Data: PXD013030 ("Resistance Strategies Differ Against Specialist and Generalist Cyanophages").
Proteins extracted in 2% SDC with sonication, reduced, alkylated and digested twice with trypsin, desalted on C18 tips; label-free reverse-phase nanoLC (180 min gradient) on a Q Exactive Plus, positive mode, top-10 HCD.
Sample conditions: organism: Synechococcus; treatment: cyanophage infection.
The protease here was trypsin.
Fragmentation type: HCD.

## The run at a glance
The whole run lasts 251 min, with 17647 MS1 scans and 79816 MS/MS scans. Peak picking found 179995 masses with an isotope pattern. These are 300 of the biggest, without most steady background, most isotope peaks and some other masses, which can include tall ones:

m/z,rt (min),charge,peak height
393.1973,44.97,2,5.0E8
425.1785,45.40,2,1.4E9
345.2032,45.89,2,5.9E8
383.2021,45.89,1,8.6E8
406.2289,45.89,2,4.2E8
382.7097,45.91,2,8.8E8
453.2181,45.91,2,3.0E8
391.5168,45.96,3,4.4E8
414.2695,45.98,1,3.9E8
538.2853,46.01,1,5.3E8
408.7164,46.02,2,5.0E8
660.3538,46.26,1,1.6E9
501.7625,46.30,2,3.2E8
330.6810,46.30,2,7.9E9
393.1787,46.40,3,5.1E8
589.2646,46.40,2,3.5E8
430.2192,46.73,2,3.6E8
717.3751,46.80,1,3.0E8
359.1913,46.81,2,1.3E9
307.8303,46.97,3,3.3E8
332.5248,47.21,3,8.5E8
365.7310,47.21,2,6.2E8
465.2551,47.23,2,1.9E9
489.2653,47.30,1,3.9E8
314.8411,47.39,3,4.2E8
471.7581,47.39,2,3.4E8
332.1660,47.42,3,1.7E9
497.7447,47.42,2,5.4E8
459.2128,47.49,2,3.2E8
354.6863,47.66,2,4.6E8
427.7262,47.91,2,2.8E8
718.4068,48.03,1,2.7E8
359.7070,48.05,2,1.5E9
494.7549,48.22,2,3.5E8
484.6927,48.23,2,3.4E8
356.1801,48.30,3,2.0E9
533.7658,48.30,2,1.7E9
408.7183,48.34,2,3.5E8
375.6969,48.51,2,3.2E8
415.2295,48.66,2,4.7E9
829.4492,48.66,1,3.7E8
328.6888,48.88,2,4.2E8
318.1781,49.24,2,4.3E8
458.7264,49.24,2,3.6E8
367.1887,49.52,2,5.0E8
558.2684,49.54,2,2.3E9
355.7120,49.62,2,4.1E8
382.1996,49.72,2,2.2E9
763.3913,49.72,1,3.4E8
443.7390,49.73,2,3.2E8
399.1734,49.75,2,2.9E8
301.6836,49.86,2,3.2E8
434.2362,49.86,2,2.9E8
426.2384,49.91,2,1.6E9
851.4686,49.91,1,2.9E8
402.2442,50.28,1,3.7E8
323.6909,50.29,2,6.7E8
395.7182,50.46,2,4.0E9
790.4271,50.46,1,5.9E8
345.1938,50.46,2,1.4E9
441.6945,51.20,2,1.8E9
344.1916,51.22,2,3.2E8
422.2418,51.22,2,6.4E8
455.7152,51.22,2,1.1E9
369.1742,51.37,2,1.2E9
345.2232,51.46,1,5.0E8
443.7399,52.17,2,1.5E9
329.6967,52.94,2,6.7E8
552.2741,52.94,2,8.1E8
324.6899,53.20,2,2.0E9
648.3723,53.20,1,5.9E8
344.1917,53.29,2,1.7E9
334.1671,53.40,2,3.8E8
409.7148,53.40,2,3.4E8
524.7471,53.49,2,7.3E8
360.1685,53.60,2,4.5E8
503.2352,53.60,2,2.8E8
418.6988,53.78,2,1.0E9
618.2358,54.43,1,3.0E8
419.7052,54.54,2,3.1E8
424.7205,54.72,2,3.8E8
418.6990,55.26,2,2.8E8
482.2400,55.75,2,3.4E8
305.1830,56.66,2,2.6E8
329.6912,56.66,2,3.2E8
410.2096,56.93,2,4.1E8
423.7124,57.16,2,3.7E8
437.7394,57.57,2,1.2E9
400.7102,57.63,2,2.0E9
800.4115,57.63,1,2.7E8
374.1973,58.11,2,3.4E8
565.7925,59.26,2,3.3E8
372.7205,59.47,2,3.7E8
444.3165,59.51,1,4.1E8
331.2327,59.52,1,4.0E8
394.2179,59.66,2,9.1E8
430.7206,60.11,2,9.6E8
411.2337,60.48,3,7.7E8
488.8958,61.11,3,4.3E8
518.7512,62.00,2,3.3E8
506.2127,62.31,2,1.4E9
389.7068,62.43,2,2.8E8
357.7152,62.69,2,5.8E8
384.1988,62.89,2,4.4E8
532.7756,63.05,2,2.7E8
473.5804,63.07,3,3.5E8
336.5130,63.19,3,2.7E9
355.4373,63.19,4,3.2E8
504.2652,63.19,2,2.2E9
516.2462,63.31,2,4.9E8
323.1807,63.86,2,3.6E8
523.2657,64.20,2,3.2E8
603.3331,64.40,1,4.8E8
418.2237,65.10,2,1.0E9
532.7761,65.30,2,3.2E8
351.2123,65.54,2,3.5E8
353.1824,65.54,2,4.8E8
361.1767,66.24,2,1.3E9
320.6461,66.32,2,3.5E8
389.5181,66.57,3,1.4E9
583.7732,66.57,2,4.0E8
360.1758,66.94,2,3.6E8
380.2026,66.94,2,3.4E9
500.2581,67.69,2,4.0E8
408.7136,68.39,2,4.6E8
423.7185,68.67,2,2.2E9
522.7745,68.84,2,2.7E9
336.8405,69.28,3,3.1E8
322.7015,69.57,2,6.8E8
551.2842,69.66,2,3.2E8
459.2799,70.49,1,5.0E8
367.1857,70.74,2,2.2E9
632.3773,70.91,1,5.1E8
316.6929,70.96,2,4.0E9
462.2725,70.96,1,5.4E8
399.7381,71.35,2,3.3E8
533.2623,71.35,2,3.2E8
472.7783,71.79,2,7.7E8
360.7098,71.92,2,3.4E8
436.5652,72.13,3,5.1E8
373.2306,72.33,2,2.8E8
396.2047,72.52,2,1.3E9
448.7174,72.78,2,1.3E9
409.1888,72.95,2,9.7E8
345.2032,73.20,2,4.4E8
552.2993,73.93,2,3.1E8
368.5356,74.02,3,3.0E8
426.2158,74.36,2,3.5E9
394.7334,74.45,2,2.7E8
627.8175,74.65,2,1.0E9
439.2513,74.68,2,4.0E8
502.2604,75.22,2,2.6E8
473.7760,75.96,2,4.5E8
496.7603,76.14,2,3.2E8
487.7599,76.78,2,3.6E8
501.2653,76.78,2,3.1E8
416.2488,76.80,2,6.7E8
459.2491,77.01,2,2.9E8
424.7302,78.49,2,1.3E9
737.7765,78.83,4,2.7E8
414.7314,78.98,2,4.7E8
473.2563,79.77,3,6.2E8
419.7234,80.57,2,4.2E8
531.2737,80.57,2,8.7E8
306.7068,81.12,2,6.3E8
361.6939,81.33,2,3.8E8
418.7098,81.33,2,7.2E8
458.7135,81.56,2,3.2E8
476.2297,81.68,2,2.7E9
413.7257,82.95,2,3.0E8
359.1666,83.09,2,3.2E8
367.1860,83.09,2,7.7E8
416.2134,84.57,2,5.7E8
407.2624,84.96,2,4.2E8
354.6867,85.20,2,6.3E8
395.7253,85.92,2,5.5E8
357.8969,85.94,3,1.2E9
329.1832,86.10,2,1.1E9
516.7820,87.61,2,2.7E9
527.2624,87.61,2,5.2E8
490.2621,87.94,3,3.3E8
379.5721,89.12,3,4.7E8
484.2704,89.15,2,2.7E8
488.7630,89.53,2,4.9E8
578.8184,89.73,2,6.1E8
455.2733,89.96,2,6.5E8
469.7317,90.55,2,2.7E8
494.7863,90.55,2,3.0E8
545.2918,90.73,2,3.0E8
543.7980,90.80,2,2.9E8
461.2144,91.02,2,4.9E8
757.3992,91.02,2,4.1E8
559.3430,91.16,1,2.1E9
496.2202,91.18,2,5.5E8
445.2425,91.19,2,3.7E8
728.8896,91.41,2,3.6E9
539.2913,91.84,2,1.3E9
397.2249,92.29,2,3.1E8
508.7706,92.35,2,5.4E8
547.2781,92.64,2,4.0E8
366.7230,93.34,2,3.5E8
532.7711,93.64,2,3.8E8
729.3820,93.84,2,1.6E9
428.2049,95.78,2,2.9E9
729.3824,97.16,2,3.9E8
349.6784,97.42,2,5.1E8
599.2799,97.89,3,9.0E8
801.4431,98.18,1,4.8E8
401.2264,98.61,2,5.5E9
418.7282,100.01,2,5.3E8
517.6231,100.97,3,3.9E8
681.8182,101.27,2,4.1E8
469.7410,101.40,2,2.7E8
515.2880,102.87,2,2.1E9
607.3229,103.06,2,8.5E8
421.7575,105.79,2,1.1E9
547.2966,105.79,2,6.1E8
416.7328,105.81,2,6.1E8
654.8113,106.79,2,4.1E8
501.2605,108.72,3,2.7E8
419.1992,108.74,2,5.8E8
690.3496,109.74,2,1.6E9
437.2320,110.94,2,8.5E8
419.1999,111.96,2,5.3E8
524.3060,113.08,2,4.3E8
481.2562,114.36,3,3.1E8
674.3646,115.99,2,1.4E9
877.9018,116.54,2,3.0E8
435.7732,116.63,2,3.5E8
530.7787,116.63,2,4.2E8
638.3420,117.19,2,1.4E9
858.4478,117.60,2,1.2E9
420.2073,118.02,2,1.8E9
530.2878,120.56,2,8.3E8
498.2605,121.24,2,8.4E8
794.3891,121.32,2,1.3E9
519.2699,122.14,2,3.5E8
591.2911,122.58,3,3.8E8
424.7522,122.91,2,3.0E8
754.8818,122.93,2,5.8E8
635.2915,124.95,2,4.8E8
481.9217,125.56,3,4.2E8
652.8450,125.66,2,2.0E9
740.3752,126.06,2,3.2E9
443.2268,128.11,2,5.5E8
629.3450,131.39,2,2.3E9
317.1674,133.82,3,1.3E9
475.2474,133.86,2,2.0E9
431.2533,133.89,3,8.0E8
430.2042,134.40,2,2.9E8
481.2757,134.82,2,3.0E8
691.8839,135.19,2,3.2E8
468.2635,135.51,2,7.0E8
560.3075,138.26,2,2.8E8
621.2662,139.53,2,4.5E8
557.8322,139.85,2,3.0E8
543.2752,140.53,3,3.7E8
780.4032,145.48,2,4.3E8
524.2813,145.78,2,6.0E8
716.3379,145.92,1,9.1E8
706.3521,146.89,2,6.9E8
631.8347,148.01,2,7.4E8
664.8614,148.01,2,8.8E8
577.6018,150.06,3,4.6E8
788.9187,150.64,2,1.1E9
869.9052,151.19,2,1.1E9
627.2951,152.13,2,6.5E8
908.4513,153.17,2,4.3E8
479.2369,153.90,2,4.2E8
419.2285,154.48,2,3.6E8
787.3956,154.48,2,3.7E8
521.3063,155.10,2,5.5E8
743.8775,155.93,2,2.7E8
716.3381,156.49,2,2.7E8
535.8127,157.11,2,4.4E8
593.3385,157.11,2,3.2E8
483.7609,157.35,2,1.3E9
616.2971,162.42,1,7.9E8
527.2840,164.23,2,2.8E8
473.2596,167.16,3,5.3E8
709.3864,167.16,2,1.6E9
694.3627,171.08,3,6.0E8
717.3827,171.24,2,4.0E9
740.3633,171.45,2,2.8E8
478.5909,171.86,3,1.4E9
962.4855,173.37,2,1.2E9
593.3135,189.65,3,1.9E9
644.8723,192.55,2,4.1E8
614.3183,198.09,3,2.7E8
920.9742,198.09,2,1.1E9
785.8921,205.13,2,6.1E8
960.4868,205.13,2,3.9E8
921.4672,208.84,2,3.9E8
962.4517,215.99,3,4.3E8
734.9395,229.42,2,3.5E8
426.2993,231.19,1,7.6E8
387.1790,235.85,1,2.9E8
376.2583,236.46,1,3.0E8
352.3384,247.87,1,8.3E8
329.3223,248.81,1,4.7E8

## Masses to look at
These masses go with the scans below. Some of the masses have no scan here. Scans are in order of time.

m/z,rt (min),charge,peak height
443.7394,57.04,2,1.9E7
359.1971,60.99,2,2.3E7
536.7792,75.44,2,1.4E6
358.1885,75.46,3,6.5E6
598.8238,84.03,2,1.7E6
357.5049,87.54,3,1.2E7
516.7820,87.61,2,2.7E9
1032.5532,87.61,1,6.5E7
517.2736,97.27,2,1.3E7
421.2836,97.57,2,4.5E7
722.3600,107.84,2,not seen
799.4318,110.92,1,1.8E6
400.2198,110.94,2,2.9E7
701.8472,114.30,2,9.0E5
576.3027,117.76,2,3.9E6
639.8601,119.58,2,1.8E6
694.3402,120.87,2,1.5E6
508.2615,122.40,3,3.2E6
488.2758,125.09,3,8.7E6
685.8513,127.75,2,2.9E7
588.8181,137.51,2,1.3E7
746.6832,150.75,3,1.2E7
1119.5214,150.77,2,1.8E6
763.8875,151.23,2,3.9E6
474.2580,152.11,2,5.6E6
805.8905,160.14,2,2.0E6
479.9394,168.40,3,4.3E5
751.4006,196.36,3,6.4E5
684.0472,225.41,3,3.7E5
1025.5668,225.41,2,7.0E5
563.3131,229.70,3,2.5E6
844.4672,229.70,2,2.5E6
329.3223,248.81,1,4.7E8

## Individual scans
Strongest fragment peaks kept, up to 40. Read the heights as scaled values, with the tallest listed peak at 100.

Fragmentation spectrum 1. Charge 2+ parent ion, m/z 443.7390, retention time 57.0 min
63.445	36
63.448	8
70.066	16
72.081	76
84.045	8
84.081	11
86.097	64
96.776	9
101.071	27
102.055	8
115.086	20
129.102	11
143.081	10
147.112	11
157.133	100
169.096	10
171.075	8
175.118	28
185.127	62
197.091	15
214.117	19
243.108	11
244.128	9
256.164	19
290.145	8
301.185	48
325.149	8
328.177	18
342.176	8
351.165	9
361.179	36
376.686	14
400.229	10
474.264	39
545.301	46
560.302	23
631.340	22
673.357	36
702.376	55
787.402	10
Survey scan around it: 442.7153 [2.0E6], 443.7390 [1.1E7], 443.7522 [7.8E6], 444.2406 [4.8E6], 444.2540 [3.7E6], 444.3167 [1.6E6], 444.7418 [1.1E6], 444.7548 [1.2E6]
Fragment annotation: imm V (72.081), imm Q-NH3 (84.045), imm L/I (86.097), imm Q (101.071), y1 (175.118), b2-NH3 (197.091), b2 (214.117), internal-NQ (243.108), y2 (290.145), b3-NH3 (325.149), y6-H2O++ (328.177), b3 (342.176), y3 (361.179), y4 (474.264), y5 (545.301), y6 (673.357), y7 (787.402)
Possible identities:
* VNQAIADR | confident
Likely co-fragmented peptide: ALAAGTTPGK (2+, m/z 443.75): y1 (147.112), b2 (185.127), b3 (256.164), y3 (301.185), y6 (560.302), y7 (631.340), y8 (702.376)

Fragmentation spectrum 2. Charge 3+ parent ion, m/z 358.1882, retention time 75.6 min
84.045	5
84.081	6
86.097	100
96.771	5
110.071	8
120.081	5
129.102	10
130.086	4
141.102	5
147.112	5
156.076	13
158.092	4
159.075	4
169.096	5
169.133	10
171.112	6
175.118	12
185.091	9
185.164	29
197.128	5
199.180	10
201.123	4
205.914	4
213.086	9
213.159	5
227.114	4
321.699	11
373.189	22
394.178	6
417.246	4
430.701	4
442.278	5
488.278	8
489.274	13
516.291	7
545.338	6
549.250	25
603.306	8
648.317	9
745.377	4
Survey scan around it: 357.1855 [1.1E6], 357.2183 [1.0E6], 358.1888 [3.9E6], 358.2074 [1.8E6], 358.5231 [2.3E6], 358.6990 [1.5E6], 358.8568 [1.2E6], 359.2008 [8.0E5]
Fragment annotation: imm Q-NH3 (84.045), imm L/I (86.097), imm H (110.071), y1 (156.076), internal-PV-CO (169.133), internal-DP-CO (185.091), a2 (185.164), internal-PV (197.128), internal-DP (213.086), b2 (213.159), y2 (227.114), y7++ (373.189), internal-GQHA (394.178), y8++ (430.701), y5 (549.250), y6 (648.317), y7 (745.377)
Possible identities:
* LVDPVGQHAH | confident

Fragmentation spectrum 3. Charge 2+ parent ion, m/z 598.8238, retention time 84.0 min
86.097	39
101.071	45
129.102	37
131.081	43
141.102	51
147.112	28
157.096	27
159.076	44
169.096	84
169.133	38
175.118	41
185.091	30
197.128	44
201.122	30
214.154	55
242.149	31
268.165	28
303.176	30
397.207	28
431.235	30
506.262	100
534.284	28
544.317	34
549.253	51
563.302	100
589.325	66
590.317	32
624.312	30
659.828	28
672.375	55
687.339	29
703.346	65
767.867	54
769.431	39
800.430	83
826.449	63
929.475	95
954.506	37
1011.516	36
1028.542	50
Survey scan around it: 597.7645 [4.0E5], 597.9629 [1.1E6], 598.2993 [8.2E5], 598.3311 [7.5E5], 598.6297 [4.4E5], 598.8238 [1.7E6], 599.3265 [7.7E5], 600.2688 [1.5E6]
Fragment annotation: imm L/I (86.097), imm Q (101.071), a2 (141.102), b2 (169.096), internal-PV-CO (169.133), y1 (175.118), internal-PV (197.128), internal-QL-CO (214.154), internal-QL (242.149), b3 (268.165), y3 (303.176), b4 (397.207), y4 (431.235), y9-NH3++ (506.262), y5 (544.317), y10++ (563.302), y6 (672.375), y7 (800.430), y8 (929.475), y9-NH3 (1011.516), y9 (1028.542)
Possible identities:
* APVEQQLQAGR | confident

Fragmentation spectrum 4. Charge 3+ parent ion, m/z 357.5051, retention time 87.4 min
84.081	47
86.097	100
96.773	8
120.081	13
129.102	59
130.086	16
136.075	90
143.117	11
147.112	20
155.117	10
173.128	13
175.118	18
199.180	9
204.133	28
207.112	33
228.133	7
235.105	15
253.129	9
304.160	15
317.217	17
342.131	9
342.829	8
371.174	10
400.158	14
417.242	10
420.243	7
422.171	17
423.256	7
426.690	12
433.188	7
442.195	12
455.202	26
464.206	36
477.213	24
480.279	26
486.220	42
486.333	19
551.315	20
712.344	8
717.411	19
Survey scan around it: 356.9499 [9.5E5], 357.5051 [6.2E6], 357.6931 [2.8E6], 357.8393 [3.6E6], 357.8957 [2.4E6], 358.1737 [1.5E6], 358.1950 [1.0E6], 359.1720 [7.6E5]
Fragment annotation: imm K-NH3 (84.081), imm L/I (86.097), y1-H2O (129.102), y1-NH3 (130.086), y1 (147.112), a2 (173.128), y6++ (371.174), y7-H2O++ (426.690), y8-H2O++ (477.213), y8++ (486.220)
Possible identities:
* VTEVTDQLK + a calcium ion in place of two protons (+37.947 Da) (site open) | unlikely

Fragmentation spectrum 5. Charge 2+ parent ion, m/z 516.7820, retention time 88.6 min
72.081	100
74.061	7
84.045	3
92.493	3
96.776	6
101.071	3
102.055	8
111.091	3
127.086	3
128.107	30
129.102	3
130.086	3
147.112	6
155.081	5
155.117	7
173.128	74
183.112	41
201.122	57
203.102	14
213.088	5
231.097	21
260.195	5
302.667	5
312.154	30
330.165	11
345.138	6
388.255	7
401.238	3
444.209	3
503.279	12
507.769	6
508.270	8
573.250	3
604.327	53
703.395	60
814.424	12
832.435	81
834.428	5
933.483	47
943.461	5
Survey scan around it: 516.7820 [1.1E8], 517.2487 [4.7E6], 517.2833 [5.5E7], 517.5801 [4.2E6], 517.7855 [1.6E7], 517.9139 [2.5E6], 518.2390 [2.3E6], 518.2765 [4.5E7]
Fragment annotation: imm V (72.081), imm T (74.061), imm E-H2O (84.045), imm Q (101.071), imm E (102.055), y1-H2O (129.102), y1-NH3 (130.086), y1 (147.112), a2 (173.128), b2-H2O (183.112), b2 (201.122), internal-TE-CO (203.102), internal-TE-H2O (213.088), internal-TE (231.097), y2 (260.195), y5++ (302.667), b3-H2O (312.154), b3 (330.165), internal-TDQ (345.138), y3 (388.255), internal-VTDQ (444.209), y4 (503.279), parent-NH3++ (508.270), y5 (604.327), y6 (703.395), y7-H2O (814.424), y7 (832.435), y8 (933.483)
Possible identities:
* VTEVTDQLK | confident

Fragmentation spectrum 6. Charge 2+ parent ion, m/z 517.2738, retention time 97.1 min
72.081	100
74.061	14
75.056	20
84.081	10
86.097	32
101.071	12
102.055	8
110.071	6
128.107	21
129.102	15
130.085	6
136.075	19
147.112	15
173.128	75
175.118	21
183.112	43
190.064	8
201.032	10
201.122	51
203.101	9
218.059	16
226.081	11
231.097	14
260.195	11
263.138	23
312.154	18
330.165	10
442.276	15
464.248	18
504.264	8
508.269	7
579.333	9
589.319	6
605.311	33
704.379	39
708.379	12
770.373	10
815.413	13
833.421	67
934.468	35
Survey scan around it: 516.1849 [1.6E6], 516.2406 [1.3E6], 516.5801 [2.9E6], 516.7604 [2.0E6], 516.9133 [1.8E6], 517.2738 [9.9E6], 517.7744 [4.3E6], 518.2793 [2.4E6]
Against scan 5, the neutral mass is about 0.98 Da heavier. Recurring here: that scan's b2, b3, y1 and y2. Moved by the same mass: that scan's y4 to 504.264, y5 to 605.311, y6 to 704.379, y7 to 833.421, y8 to 934.468.
Fragment annotation: imm V (72.081), imm T (74.061), imm K-NH3 (84.081), imm L/I (86.097), imm E (102.055), y1-H2O (129.102), y1-NH3 (130.085), y1 (147.112), a2 (173.128), b2-H2O (183.112), b2 (201.122), internal-TE-CO (203.101), internal-TE (231.097), y2 (260.195), b3-H2O (312.154), b3 (330.165), y4 (504.264), parent-H2O++ (508.269), y5 (605.311), y6 (704.379), y7-H2O (815.413), y7 (833.421), y8 (934.468)
Possible identities:
* VTEVTDQ[+0.9840]LK | confident

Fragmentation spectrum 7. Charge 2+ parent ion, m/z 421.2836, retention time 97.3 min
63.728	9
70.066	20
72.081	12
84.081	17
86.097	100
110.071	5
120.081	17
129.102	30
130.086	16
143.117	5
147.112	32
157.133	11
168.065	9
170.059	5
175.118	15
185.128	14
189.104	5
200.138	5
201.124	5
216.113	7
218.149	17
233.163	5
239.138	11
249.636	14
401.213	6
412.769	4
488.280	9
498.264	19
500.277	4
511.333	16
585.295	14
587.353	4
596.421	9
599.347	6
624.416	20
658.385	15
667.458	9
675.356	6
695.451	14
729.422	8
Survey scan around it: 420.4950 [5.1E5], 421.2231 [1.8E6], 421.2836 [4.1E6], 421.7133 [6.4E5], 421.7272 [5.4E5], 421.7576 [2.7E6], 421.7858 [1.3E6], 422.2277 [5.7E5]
Fragment annotation: imm K-NH3 (84.081), imm L/I (86.097), y1-H2O (129.102), y1-NH3 (130.086), y1 (147.112), internal-LA-CO (157.133), internal-LA (185.128), y2-H2O (200.138), y2-NH3 (201.124), y2 (218.149), parent-NH3++ (412.769), b5 (511.333), a6 (596.421), b6 (624.416), a7 (667.458), b7 (695.451)
Possible identities:
* RLGLALAK | possible

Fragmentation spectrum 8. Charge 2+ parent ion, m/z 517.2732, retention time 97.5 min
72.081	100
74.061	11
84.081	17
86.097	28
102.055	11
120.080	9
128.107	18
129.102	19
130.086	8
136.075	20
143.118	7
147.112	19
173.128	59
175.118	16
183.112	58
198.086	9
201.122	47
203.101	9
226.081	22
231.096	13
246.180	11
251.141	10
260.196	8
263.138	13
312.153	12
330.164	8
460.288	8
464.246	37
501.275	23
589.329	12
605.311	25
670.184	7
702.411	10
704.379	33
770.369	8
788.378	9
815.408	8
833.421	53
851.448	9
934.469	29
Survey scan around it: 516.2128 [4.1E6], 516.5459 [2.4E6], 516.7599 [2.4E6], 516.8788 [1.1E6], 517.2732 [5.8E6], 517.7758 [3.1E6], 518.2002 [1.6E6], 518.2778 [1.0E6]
Same precursor as scan 6 and at about the same time. Shared peaks include scan 6's b2, b3, y1, y2, y5, y6, y7 and y8.
Fragment annotation: imm V (72.081), imm T (74.061), imm K-NH3 (84.081), imm L/I (86.097), imm E (102.055), y1-H2O (129.102), y1-NH3 (130.086), y1 (147.112), a2 (173.128), b2-H2O (183.112), b2 (201.122), internal-TE-CO (203.101), internal-TE (231.096), y2 (260.196), b3-H2O (312.153), b3 (330.164), y5 (605.311), y6 (704.379), y7-H2O (815.408), y7 (833.421), y8 (934.469)
Possible identities:
* VTEVTDQ[+0.9840]LK | probable

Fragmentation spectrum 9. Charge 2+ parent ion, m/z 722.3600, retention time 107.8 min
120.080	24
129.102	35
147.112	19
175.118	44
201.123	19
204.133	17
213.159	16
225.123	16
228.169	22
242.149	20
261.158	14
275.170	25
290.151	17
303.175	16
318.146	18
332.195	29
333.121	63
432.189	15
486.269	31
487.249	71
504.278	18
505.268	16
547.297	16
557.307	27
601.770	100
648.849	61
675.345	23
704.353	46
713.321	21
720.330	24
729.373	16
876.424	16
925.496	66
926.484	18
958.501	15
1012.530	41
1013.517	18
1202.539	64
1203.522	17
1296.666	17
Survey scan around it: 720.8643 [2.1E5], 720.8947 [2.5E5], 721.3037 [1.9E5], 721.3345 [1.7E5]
Fragment annotation: y1 (204.133), y2 (275.170), internal-AM[+15.9949]V (318.146), b3 (333.121), b4 (432.189), y4 (487.249), y10-H2O++ (547.297), y6 (729.373), y8 (925.496), y9 (1012.530)
Possible identities:
* NAM[+15.9949]VSPVLEPDAK[+57.0215] | unlikely
* NAM[+15.9949]VSPVLEPD[+57.0215]AK | unlikely

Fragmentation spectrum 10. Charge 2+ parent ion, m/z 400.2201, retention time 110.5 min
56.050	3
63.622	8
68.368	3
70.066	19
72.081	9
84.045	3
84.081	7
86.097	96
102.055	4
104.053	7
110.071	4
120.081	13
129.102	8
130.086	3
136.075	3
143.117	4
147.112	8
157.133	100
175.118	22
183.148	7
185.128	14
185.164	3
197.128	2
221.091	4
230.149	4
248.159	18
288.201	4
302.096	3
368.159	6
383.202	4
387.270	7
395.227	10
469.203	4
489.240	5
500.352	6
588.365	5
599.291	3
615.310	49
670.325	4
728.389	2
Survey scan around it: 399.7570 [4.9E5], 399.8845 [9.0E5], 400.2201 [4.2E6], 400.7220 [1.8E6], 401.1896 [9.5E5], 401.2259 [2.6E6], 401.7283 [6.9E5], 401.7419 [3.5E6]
Fragment annotation: imm K-NH3 (84.081), imm L/I (86.097), imm F (120.081), y1-H2O (129.102), y1-NH3 (130.086), imm Y (136.075), y1 (147.112), a2 (157.133), b2 (185.128), internal-GY (221.091), y2-H2O (230.149), y2 (248.159), internal-GYF (368.159), y3 (395.227), internal-GYFT (469.203), y5 (615.310), y6 (728.389)
Possible identities:
* AIGYFTK | confident

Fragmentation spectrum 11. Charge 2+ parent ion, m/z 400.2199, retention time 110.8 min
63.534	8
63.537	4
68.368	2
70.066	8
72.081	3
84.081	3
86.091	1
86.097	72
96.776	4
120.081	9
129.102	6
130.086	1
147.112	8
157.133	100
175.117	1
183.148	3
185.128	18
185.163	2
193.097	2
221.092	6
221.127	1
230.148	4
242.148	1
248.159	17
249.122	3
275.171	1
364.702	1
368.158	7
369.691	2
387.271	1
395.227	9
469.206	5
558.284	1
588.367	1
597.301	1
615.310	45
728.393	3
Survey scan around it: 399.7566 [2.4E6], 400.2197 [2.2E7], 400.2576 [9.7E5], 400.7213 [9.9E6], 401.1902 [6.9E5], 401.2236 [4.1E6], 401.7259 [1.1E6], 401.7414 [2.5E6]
Same precursor as scan 10 and at about the same time. Shared peaks include that scan's b2, y1, y2, y3, y5 and y6.
Fragment annotation: imm K-NH3 (84.081), imm L/I (86.097), imm F (120.081), y1-H2O (129.102), y1-NH3 (130.086), y1 (147.112), a2 (157.133), b2 (185.128), internal-GY-CO (193.097), internal-GY (221.092), internal-FT-CO (221.127), y2-H2O (230.148), b3 (242.148), y2 (248.159), internal-FT (249.122), y6++ (364.702), internal-GYF (368.158), y3 (395.227), internal-GYFT (469.206), y4 (558.284), y5-H2O (597.301), y5 (615.310), y6 (728.393)
Possible identities:
* AIGYFTK | confident

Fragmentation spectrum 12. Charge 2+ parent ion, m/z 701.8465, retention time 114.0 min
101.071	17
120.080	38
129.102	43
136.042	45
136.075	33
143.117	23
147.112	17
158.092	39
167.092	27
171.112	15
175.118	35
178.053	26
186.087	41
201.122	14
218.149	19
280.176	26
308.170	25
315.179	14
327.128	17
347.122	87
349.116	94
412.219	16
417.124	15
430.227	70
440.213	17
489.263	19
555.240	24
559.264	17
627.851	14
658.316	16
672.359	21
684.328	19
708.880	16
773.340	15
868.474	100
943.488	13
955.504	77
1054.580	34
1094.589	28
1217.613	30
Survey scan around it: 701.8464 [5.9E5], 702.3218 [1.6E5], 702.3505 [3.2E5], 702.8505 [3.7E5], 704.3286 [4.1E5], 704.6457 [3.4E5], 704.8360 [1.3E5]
Fragment annotation: y1-H2O (129.102), y1 (147.112), a2 (158.092), b2 (186.087), y2-NH3 (201.122), y2 (218.149), b3 (349.116), y4-H2O (412.219), y4 (430.227), y5 (559.264), y6 (672.359), y8 (868.474), y9 (955.504), y10 (1054.580), y11 (1217.613)
Possible identities:
* NAM[+31.9898]VSPVLEPDAK | probable

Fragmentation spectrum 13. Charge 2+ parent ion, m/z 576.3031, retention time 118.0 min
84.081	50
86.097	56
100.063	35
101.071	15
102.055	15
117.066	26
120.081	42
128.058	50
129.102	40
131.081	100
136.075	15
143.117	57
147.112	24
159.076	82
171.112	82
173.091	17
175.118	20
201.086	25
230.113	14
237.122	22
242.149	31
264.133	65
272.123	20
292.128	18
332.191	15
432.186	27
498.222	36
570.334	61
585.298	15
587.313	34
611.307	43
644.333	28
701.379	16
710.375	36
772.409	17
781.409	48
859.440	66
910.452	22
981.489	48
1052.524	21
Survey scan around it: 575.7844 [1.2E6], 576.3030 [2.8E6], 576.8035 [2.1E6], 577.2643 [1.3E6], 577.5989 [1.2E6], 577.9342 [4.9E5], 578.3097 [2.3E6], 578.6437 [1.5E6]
Fragment annotation: imm K-NH3 (84.081), imm L/I (86.097), imm E (102.055), y1-H2O (129.102), a2 (143.117), y1 (147.112), b2 (171.112), b3 (242.149), internal-AAE (272.123), y4 (498.222), y5 (611.307), y6 (710.375), y7 (781.409), y8 (910.452), y9 (981.489), y10 (1052.524)
Possible identities:
* VAAEAVLSM[+31.9898]TK | probable

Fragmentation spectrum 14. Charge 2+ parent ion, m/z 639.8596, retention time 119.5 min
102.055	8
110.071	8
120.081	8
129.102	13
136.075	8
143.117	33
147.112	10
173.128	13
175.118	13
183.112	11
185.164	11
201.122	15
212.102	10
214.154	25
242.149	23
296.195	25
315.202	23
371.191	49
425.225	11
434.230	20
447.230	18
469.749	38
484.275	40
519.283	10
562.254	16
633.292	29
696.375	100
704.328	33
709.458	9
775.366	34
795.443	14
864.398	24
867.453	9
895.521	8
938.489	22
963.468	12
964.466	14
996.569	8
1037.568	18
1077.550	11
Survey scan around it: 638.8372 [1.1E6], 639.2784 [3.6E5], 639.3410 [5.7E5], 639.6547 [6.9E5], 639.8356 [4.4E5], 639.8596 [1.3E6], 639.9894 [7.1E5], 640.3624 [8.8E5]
Fragment annotation: imm E (102.055), a1 (143.117), y1 (175.118), a2 (214.154), b2 (242.149), b3 (371.191), b4 (484.275), y11++ (519.283), y8 (696.375), y9 (795.443), y11 (1037.568)
Possible identities:
* [+57.0215]-LAELVPAGGAPAR | possible

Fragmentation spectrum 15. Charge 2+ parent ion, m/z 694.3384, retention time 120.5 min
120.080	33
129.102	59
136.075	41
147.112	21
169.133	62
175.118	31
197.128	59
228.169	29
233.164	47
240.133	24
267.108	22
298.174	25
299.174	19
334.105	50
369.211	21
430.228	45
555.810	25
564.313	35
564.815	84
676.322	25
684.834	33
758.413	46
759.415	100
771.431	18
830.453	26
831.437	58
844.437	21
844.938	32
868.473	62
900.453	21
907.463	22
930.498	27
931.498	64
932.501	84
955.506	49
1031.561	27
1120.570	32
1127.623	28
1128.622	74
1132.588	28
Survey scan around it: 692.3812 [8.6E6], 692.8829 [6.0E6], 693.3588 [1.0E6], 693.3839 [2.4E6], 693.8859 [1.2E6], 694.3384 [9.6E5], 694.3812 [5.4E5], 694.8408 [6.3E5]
Compared with scan 12, this peptide measures about 15.02 Da lighter. The peaks in common include that scan's y1, y4, y8 and y9. Shifted by that mass: scan 12's b3 to 334.105.
Fragment annotation: y1-H2O (129.102), y1 (147.112), b3 (334.105), y4 (430.228), y8 (868.473), y9 (955.506)
Possible identities:
* N[+0.9840]AM[+15.9949]VSPVLEPDAK | confident

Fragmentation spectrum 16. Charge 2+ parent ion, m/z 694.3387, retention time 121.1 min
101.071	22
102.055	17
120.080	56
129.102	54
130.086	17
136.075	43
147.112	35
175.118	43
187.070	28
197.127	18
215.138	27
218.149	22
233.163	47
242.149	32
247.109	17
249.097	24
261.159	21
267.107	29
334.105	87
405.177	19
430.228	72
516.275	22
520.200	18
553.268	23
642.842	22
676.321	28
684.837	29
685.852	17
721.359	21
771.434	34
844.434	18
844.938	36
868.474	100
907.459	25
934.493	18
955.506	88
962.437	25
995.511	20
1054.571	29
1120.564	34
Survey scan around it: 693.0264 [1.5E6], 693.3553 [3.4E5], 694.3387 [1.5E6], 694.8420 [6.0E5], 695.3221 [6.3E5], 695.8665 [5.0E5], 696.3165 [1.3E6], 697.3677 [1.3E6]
Same precursor as scan 15. Recurring here: scan 15's b3, y1, y4, y8 and y9.
Fragment annotation: imm E (102.055), y1-H2O (129.102), y1-NH3 (130.086), y1 (147.112), b2 (187.070), y2 (218.149), b3 (334.105), internal-AM[+15.9949]VS (405.177), y4 (430.228), b5 (520.200), y8 (868.474), y9 (955.506), y10 (1054.571)
Possible identities:
* N[+0.9840]AM[+15.9949]VSPVLEPDAK | confident

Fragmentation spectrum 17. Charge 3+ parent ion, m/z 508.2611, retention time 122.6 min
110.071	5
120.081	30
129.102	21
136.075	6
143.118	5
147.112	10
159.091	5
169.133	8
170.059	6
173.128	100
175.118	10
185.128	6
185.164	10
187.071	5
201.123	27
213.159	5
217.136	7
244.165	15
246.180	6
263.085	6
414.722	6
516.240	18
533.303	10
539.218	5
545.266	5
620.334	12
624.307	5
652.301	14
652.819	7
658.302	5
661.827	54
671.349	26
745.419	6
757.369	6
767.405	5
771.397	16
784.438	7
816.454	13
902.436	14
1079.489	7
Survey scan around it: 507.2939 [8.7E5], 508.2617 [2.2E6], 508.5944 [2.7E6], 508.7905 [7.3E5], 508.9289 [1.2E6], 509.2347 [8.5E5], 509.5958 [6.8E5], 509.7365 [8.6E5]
Fragment annotation: imm H (110.071), y1-H2O (129.102), y1 (147.112), a2 (173.128), internal-AD (187.071), b2 (201.123), y2 (244.165), y12-H2O++ (624.307), y13-H2O++ (652.819), y13++ (661.827), y6 (671.349), y7-NH3 (767.405), y7 (784.438)
Possible identities:
* SLGSAADHLPVC[+57.0215]APK | probable

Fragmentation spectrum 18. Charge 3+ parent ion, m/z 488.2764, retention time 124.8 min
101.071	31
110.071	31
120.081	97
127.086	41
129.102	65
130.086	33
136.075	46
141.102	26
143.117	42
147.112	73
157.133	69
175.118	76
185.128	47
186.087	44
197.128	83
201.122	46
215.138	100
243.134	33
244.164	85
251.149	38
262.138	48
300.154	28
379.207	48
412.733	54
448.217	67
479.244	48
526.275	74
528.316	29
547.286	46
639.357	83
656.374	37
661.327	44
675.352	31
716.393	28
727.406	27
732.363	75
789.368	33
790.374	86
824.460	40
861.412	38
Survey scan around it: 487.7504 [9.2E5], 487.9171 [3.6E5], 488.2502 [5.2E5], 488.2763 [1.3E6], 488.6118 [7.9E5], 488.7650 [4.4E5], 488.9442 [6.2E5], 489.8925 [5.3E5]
Fragment annotation: none made
Possible identities: unassigned

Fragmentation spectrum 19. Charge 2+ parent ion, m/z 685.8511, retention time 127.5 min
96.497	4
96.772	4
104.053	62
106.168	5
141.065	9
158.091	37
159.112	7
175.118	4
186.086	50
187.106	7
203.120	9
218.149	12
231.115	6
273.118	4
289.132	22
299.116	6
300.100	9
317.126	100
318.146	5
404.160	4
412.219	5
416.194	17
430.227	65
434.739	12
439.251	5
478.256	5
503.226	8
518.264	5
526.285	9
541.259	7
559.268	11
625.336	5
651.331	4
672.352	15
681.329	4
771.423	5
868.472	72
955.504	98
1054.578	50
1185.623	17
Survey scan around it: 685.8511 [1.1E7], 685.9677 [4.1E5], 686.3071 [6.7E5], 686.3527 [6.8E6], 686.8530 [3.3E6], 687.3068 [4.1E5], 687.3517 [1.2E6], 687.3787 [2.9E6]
Against scan 12, the neutral mass is about 31.99 Da lighter. Recurring here: scan 12's b2, y2, y4, y5, y6, y8, y9 and y10. Shifted by that mass: that scan's b3 to 317.126.
Fragment annotation: imm M (104.053), a2 (158.091), internal-VS-CO (159.112), b2 (186.086), internal-VS (187.106), internal-MV-CO (203.120), y2 (218.149), internal-MV (231.115), a3 (289.132), b3-H2O (299.116), b3-NH3 (300.100), b3 (317.126), internal-MVS (318.146), y4-H2O (412.219), b4 (416.194), y4 (430.227), y8++ (434.739), internal-PVLE (439.251), y9++ (478.256), b5 (503.226), y5-H2O (541.259), y5 (559.268), internal-PVLEPD (651.331), y6 (672.352), b7-H2O (681.329), y7 (771.423), y8 (868.472), y9 (955.504), y10 (1054.578)
Possible identities:
* NAMVSPVLEPDAK | confident

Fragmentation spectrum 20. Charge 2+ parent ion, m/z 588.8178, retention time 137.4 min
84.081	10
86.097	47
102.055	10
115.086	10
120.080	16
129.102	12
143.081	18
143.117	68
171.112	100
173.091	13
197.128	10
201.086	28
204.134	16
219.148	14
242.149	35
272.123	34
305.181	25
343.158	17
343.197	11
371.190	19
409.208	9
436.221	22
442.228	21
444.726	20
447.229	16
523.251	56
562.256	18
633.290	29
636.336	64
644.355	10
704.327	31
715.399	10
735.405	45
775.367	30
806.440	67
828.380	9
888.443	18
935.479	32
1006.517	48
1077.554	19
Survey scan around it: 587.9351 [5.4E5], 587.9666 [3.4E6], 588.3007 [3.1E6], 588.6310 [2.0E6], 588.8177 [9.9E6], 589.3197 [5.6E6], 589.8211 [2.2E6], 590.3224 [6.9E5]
Fragment annotation: none made
Possible identities: unassigned

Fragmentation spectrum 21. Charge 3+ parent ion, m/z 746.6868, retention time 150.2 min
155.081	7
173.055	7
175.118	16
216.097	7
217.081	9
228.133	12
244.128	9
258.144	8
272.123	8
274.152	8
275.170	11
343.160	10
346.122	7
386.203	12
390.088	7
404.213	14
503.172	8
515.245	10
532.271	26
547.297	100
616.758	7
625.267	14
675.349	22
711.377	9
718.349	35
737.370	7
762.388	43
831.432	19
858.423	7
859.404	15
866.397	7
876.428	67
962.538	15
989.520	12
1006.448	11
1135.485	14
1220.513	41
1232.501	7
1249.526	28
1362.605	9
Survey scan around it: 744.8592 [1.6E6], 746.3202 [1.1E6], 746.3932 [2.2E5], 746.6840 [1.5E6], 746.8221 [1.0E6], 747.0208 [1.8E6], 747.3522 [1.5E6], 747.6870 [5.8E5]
Fragment annotation: y1 (175.118), internal-SQ (216.097), b3 (228.133), y4++ (274.152), b4 (343.160), y4 (547.297), b11-NH3++ (616.758), b11++ (625.267), y5 (675.349), y6 (762.388), y7-H2O (858.423), y7-NH3 (859.404), y14-NH3++ (866.397), y7 (876.428), y8 (989.520), b9 (1006.448), b10 (1135.485), b11-NH3 (1232.501), b11 (1249.526), b12 (1362.605)
Possible identities:
* GGLDFTK[+57.0215]DDENINSQPFQR | possible
* GGLDFTKDD[+57.0215]ENINSQPFQR | unlikely
* GGLDFTKD[+57.0215]DENINSQPFQR | unlikely

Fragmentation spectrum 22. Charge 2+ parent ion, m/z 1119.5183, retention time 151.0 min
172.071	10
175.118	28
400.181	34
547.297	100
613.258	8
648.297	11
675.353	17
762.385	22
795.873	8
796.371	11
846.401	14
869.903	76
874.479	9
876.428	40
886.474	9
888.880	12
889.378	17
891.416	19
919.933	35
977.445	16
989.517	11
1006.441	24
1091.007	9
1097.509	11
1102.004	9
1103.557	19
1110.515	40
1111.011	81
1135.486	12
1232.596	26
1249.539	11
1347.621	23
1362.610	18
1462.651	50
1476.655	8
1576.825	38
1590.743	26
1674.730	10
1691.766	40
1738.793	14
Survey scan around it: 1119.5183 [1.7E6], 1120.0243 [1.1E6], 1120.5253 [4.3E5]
Fragment annotation: none made
Possible identities: no reliable match

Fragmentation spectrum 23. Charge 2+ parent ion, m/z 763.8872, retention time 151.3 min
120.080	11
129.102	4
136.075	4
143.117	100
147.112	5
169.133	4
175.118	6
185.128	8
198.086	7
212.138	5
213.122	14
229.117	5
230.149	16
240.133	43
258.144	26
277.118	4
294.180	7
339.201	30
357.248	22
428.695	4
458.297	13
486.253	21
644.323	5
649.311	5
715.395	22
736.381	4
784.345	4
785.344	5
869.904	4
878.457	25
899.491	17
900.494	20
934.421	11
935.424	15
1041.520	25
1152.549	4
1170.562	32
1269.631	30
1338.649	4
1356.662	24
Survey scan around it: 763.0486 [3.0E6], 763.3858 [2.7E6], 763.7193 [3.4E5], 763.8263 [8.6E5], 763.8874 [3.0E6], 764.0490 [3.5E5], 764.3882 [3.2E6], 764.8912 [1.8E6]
Fragment annotation: y1-H2O (129.102), imm Y (136.075), a1 (143.117), y1 (147.112), internal-VE (229.117), a2 (230.149), b2-H2O (240.133), b2 (258.144), b3-H2O (339.201), y3 (357.248), y4 (458.297), b4 (486.253), b5 (649.311), y7 (715.395), y8 (878.457), y9 (1041.520), y10-H2O (1152.549), y10 (1170.562), y11 (1269.631), y12-H2O (1338.649), y12 (1356.662)
Possible identities:
* [+57.0215]-ISVEYYGAETPLK | probable

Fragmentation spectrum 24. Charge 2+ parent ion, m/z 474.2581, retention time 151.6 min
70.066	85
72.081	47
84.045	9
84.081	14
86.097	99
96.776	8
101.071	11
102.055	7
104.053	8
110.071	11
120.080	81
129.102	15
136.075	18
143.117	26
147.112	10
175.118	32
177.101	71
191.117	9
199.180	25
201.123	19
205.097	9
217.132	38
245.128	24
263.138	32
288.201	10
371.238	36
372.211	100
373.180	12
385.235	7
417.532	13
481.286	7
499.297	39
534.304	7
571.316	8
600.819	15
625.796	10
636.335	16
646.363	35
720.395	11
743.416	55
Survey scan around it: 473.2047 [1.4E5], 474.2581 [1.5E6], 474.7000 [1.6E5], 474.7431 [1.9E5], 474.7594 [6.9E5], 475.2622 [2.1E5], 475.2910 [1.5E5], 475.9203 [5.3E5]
Fragment annotation: imm P (70.066), imm V (72.081), imm Q-NH3 (84.045), imm Q (101.071), imm F (120.080), y1 (175.118), a2 (177.101), b2 (205.097), internal-FP-CO (217.132), internal-FP (245.128), y3 (371.238), y6++ (372.211), y4-H2O (481.286), y4 (499.297), y5 (646.363), y6 (743.416)
Possible identities:
* GFPFQPVR | confident

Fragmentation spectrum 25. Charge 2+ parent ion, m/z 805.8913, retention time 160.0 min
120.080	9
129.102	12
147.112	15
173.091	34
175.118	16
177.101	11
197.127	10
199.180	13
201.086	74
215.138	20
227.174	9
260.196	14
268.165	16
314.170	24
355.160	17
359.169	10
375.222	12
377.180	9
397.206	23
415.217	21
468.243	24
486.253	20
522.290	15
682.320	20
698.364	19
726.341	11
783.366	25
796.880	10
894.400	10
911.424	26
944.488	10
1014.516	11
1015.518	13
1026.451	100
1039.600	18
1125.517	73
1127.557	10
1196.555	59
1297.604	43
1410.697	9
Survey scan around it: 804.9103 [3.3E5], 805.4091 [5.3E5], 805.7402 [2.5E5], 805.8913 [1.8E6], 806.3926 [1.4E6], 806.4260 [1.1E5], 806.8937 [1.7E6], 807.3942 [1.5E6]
Fragment annotation: imm F (120.080), y1-H2O (129.102), y1 (147.112), a2 (173.091), internal-LT-H2O (197.127), b2 (201.086), internal-LT (215.138), y2 (260.196), b3 (314.170), y3 (375.222), b4-H2O (397.206), b4 (415.217), b5-H2O (468.243), b5 (486.253), y4 (522.290), y5 (682.320), y6 (783.366), parent-H2O++ (796.880), y7-NH3 (894.400), y7 (911.424), y8 (1026.451), y9 (1125.517), y10 (1196.555), y11 (1297.604), y12 (1410.697)
Possible identities:
* AELTAVDQTC[+57.0215]FDLK | confident

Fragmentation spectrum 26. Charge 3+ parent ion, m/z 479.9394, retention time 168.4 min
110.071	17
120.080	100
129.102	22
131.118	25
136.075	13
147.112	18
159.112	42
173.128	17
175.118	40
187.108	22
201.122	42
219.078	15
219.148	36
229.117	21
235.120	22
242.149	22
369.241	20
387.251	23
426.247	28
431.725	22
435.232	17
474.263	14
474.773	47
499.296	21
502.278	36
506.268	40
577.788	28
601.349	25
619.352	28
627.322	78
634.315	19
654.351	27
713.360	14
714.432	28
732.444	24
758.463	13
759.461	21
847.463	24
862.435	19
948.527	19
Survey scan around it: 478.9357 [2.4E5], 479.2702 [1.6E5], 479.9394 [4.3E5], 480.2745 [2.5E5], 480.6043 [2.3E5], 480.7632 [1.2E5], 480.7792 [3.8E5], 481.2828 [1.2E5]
Fragment annotation: imm H (110.071), imm F (120.080), y1 (175.118), b2 (242.149), y7++ (426.247), parent-NH3+++ (474.263), y8++ (474.773), y4 (502.278), y5 (601.349), y11-NH3++ (654.351), y6 (714.432), y8 (948.527)
Possible identities:
* LQFTPHLVPMVR | confident

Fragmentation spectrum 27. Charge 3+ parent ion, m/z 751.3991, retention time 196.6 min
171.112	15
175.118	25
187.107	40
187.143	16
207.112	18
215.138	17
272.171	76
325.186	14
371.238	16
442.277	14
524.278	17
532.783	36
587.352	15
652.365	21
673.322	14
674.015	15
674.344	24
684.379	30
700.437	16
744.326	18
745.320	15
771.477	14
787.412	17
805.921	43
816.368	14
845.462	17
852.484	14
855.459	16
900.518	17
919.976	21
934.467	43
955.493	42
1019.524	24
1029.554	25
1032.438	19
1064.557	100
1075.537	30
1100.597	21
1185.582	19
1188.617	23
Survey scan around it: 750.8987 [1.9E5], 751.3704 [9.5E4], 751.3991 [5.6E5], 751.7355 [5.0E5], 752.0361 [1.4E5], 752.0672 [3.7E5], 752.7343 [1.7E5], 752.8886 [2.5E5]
Fragment annotation: none made
Possible identities: no reliable match

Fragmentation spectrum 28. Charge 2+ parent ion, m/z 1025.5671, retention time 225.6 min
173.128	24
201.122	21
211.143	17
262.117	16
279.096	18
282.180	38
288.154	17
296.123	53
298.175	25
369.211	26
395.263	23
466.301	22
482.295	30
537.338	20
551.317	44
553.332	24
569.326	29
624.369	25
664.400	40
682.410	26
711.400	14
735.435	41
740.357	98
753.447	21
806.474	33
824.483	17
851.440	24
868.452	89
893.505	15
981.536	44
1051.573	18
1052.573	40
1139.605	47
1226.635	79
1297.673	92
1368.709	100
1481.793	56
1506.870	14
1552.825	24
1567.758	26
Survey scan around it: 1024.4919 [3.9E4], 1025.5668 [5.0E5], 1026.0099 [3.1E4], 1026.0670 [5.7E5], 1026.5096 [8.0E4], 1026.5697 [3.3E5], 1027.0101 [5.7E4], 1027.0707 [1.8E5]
Fragment annotation: a2 (173.128), b2 (201.122), internal-PL (211.143), internal-FN (262.117), y2-NH3 (279.096), internal-PLA (282.180), b3 (288.154), y2 (296.123), internal-SPL (298.175), internal-SPLA (369.211), internal-PLAL (395.263), internal-PLALA (466.301), internal-PLALAA (537.338), b6-H2O (551.317), b6 (569.326), b7-H2O (664.400), b7 (682.410), b8-H2O (735.435), y6 (740.357), b8 (753.447), b9-H2O (806.474), b9 (824.483), y7 (868.452), b10-H2O (893.505), y8 (981.536), b12-H2O (1051.573), y9 (1052.573), y10 (1139.605), y11 (1226.635), y12 (1297.673), y13 (1368.709), y14 (1481.793), b16 (1506.870), y15 (1552.825)
Possible identities:
* TVSPLALAASSAIKPVTFNY | confident

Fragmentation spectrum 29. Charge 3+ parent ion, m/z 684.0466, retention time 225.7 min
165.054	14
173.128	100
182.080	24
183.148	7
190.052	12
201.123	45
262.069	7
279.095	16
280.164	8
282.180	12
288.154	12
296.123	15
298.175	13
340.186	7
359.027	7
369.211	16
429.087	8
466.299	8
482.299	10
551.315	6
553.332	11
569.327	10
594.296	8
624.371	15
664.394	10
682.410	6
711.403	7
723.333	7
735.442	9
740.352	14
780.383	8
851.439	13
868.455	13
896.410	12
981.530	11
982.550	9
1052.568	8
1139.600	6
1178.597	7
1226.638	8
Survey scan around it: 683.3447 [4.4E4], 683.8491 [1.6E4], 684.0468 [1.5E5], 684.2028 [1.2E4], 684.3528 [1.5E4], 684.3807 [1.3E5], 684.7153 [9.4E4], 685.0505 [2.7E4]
Same neutral mass as scan 28, in a different charge state and at about the same time. The peaks in common include that scan's b7, y2, y6, y7, y8, y9, y10 and y11.
Fragment annotation: a2 (173.128), y1 (182.080), b2 (201.123), y2-NH3 (279.095), internal-SPL-H2O (280.164), internal-PLA (282.180), b3 (288.154), y2 (296.123), internal-SPL (298.175), internal-SPLA (369.211), internal-PLALA (466.299), b6-H2O (551.315), b6 (569.327), b7-H2O (664.394), b7 (682.410), y6-NH3 (723.333), b8-H2O (735.442), y6 (740.352), y7-NH3 (851.439), y7 (868.455), y8 (981.530), y9 (1052.568), y10 (1139.600), y11 (1226.638)
Possible identities:
* TVSPLALAASSAIKPVTFNY | confident

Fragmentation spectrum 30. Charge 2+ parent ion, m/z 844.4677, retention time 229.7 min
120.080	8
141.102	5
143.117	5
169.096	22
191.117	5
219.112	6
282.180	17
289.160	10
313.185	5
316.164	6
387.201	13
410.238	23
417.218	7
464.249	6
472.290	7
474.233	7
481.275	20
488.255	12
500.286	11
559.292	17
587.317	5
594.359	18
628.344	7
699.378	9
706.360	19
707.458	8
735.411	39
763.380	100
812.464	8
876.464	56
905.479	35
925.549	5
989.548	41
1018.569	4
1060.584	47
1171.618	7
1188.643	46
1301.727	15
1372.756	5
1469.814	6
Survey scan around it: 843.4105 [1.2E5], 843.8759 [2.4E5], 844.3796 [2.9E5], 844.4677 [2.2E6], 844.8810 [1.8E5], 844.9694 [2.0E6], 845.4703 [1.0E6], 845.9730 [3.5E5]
Fragment annotation: imm F (120.080), internal-AP-CO (141.102), internal-AP (169.096), a2 (191.117), b2 (219.112), internal-PAL (282.180), y3 (289.160), internal-ALQ (313.185), b3 (316.164), b4 (387.201), internal-PALQ (410.238), y4 (417.218), a5 (472.290), internal-PALQA (481.275), y5 (488.255), b5 (500.286), y6 (559.292), internal-PALQAL (594.359), b6 (628.344), b7 (699.378), y7 (706.360), y15++ (735.411), y8 (763.380), b8 (812.464), y9 (876.464), b9 (925.549), y10 (989.548), y11 (1060.584), y12-NH3 (1171.618), y12 (1188.643), y13 (1301.727), y14 (1372.756), y15 (1469.814)
Possible identities:
* FAPALQALLGFAAQGGR | confident

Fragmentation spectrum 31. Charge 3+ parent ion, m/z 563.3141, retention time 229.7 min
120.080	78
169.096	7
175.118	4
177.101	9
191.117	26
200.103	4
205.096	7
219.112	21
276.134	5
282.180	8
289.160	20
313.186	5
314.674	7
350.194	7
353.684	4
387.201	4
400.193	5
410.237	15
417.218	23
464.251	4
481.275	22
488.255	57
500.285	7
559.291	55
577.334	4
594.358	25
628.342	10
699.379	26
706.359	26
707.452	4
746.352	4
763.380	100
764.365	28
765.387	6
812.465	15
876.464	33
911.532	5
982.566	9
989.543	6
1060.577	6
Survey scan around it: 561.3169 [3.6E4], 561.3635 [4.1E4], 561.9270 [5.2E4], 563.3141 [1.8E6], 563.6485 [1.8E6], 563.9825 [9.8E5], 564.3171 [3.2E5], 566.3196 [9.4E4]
The same neutral mass as scan 30, in a different charge state and at about the same time. The peaks in common include scan 30's y4, y5, y6, y7, y8, y9, y10 and y11.
Fragment annotation: imm F (120.080), internal-AP (169.096), y1 (175.118), internal-GF-CO (177.101), a2 (191.117), internal-QA (200.103), internal-GF (205.096), b2 (219.112), internal-GFA (276.134), internal-PAL (282.180), y3 (289.160), internal-ALQ (313.186), y7++ (353.684), b4 (387.201), y4-NH3 (400.193), internal-PALQ (410.237), y4 (417.218), internal-PALQA (481.275), y5 (488.255), b5 (500.285), y6 (559.291), internal-PALQAL (594.358), b6 (628.342), b7 (699.379), y7 (706.359), y8-NH3 (746.352), y8 (763.380), b8 (812.465), y9 (876.464), b10 (982.566), y10 (989.543), y11 (1060.577)
Possible identities:
* FAPALQALLGFAAQGGR | confident

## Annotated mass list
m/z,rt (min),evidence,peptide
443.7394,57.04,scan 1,VNQAIADR
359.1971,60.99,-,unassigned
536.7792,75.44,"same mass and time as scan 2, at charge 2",LVDPVGQHAH
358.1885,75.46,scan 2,LVDPVGQHAH
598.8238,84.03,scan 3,APVEQQLQAGR
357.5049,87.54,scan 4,"VTEVTDQLK, carrying a calcium ion in place of two protons (+37.947 Da) at an undetermined site (only a guess)"
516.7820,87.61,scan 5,VTEVTDQLK
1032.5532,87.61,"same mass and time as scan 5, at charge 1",VTEVTDQLK
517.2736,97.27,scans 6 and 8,VTEVTDQ[+0.9840]LK
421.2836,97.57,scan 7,RLGLALAK (uncertain)
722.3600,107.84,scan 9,NAM[+15.9949]VSPVLEPDAK[+57.0215] (only a guess)
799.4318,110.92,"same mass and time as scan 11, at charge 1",AIGYFTK
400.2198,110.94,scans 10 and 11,AIGYFTK
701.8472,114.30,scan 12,NAM[+31.9898]VSPVLEPDAK
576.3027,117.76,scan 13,VAAEAVLSM[+31.9898]TK
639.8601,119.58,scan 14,[+57.0215]-LAELVPAGGAPAR (only a guess)
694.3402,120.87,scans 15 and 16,N[+0.9840]AM[+15.9949]VSPVLEPDAK
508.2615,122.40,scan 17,SLGSAADHLPVC[+57.0215]APK
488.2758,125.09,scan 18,unassigned
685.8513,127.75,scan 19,NAMVSPVLEPDAK
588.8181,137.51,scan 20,unassigned
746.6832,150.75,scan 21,GGLDFTK[+57.0215]DDENINSQPFQR (only a guess)
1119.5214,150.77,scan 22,unassigned
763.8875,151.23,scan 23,[+57.0215]-ISVEYYGAETPLK
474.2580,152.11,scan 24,GFPFQPVR
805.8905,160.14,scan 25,AELTAVDQTC[+57.0215]FDLK
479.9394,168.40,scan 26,LQFTPHLVPMVR
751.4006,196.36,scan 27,unassigned
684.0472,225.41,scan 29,TVSPLALAASSAIKPVTFNY
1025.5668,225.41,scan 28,TVSPLALAASSAIKPVTFNY
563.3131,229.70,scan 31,FAPALQALLGFAAQGGR
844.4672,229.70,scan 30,FAPALQALLGFAAQGGR
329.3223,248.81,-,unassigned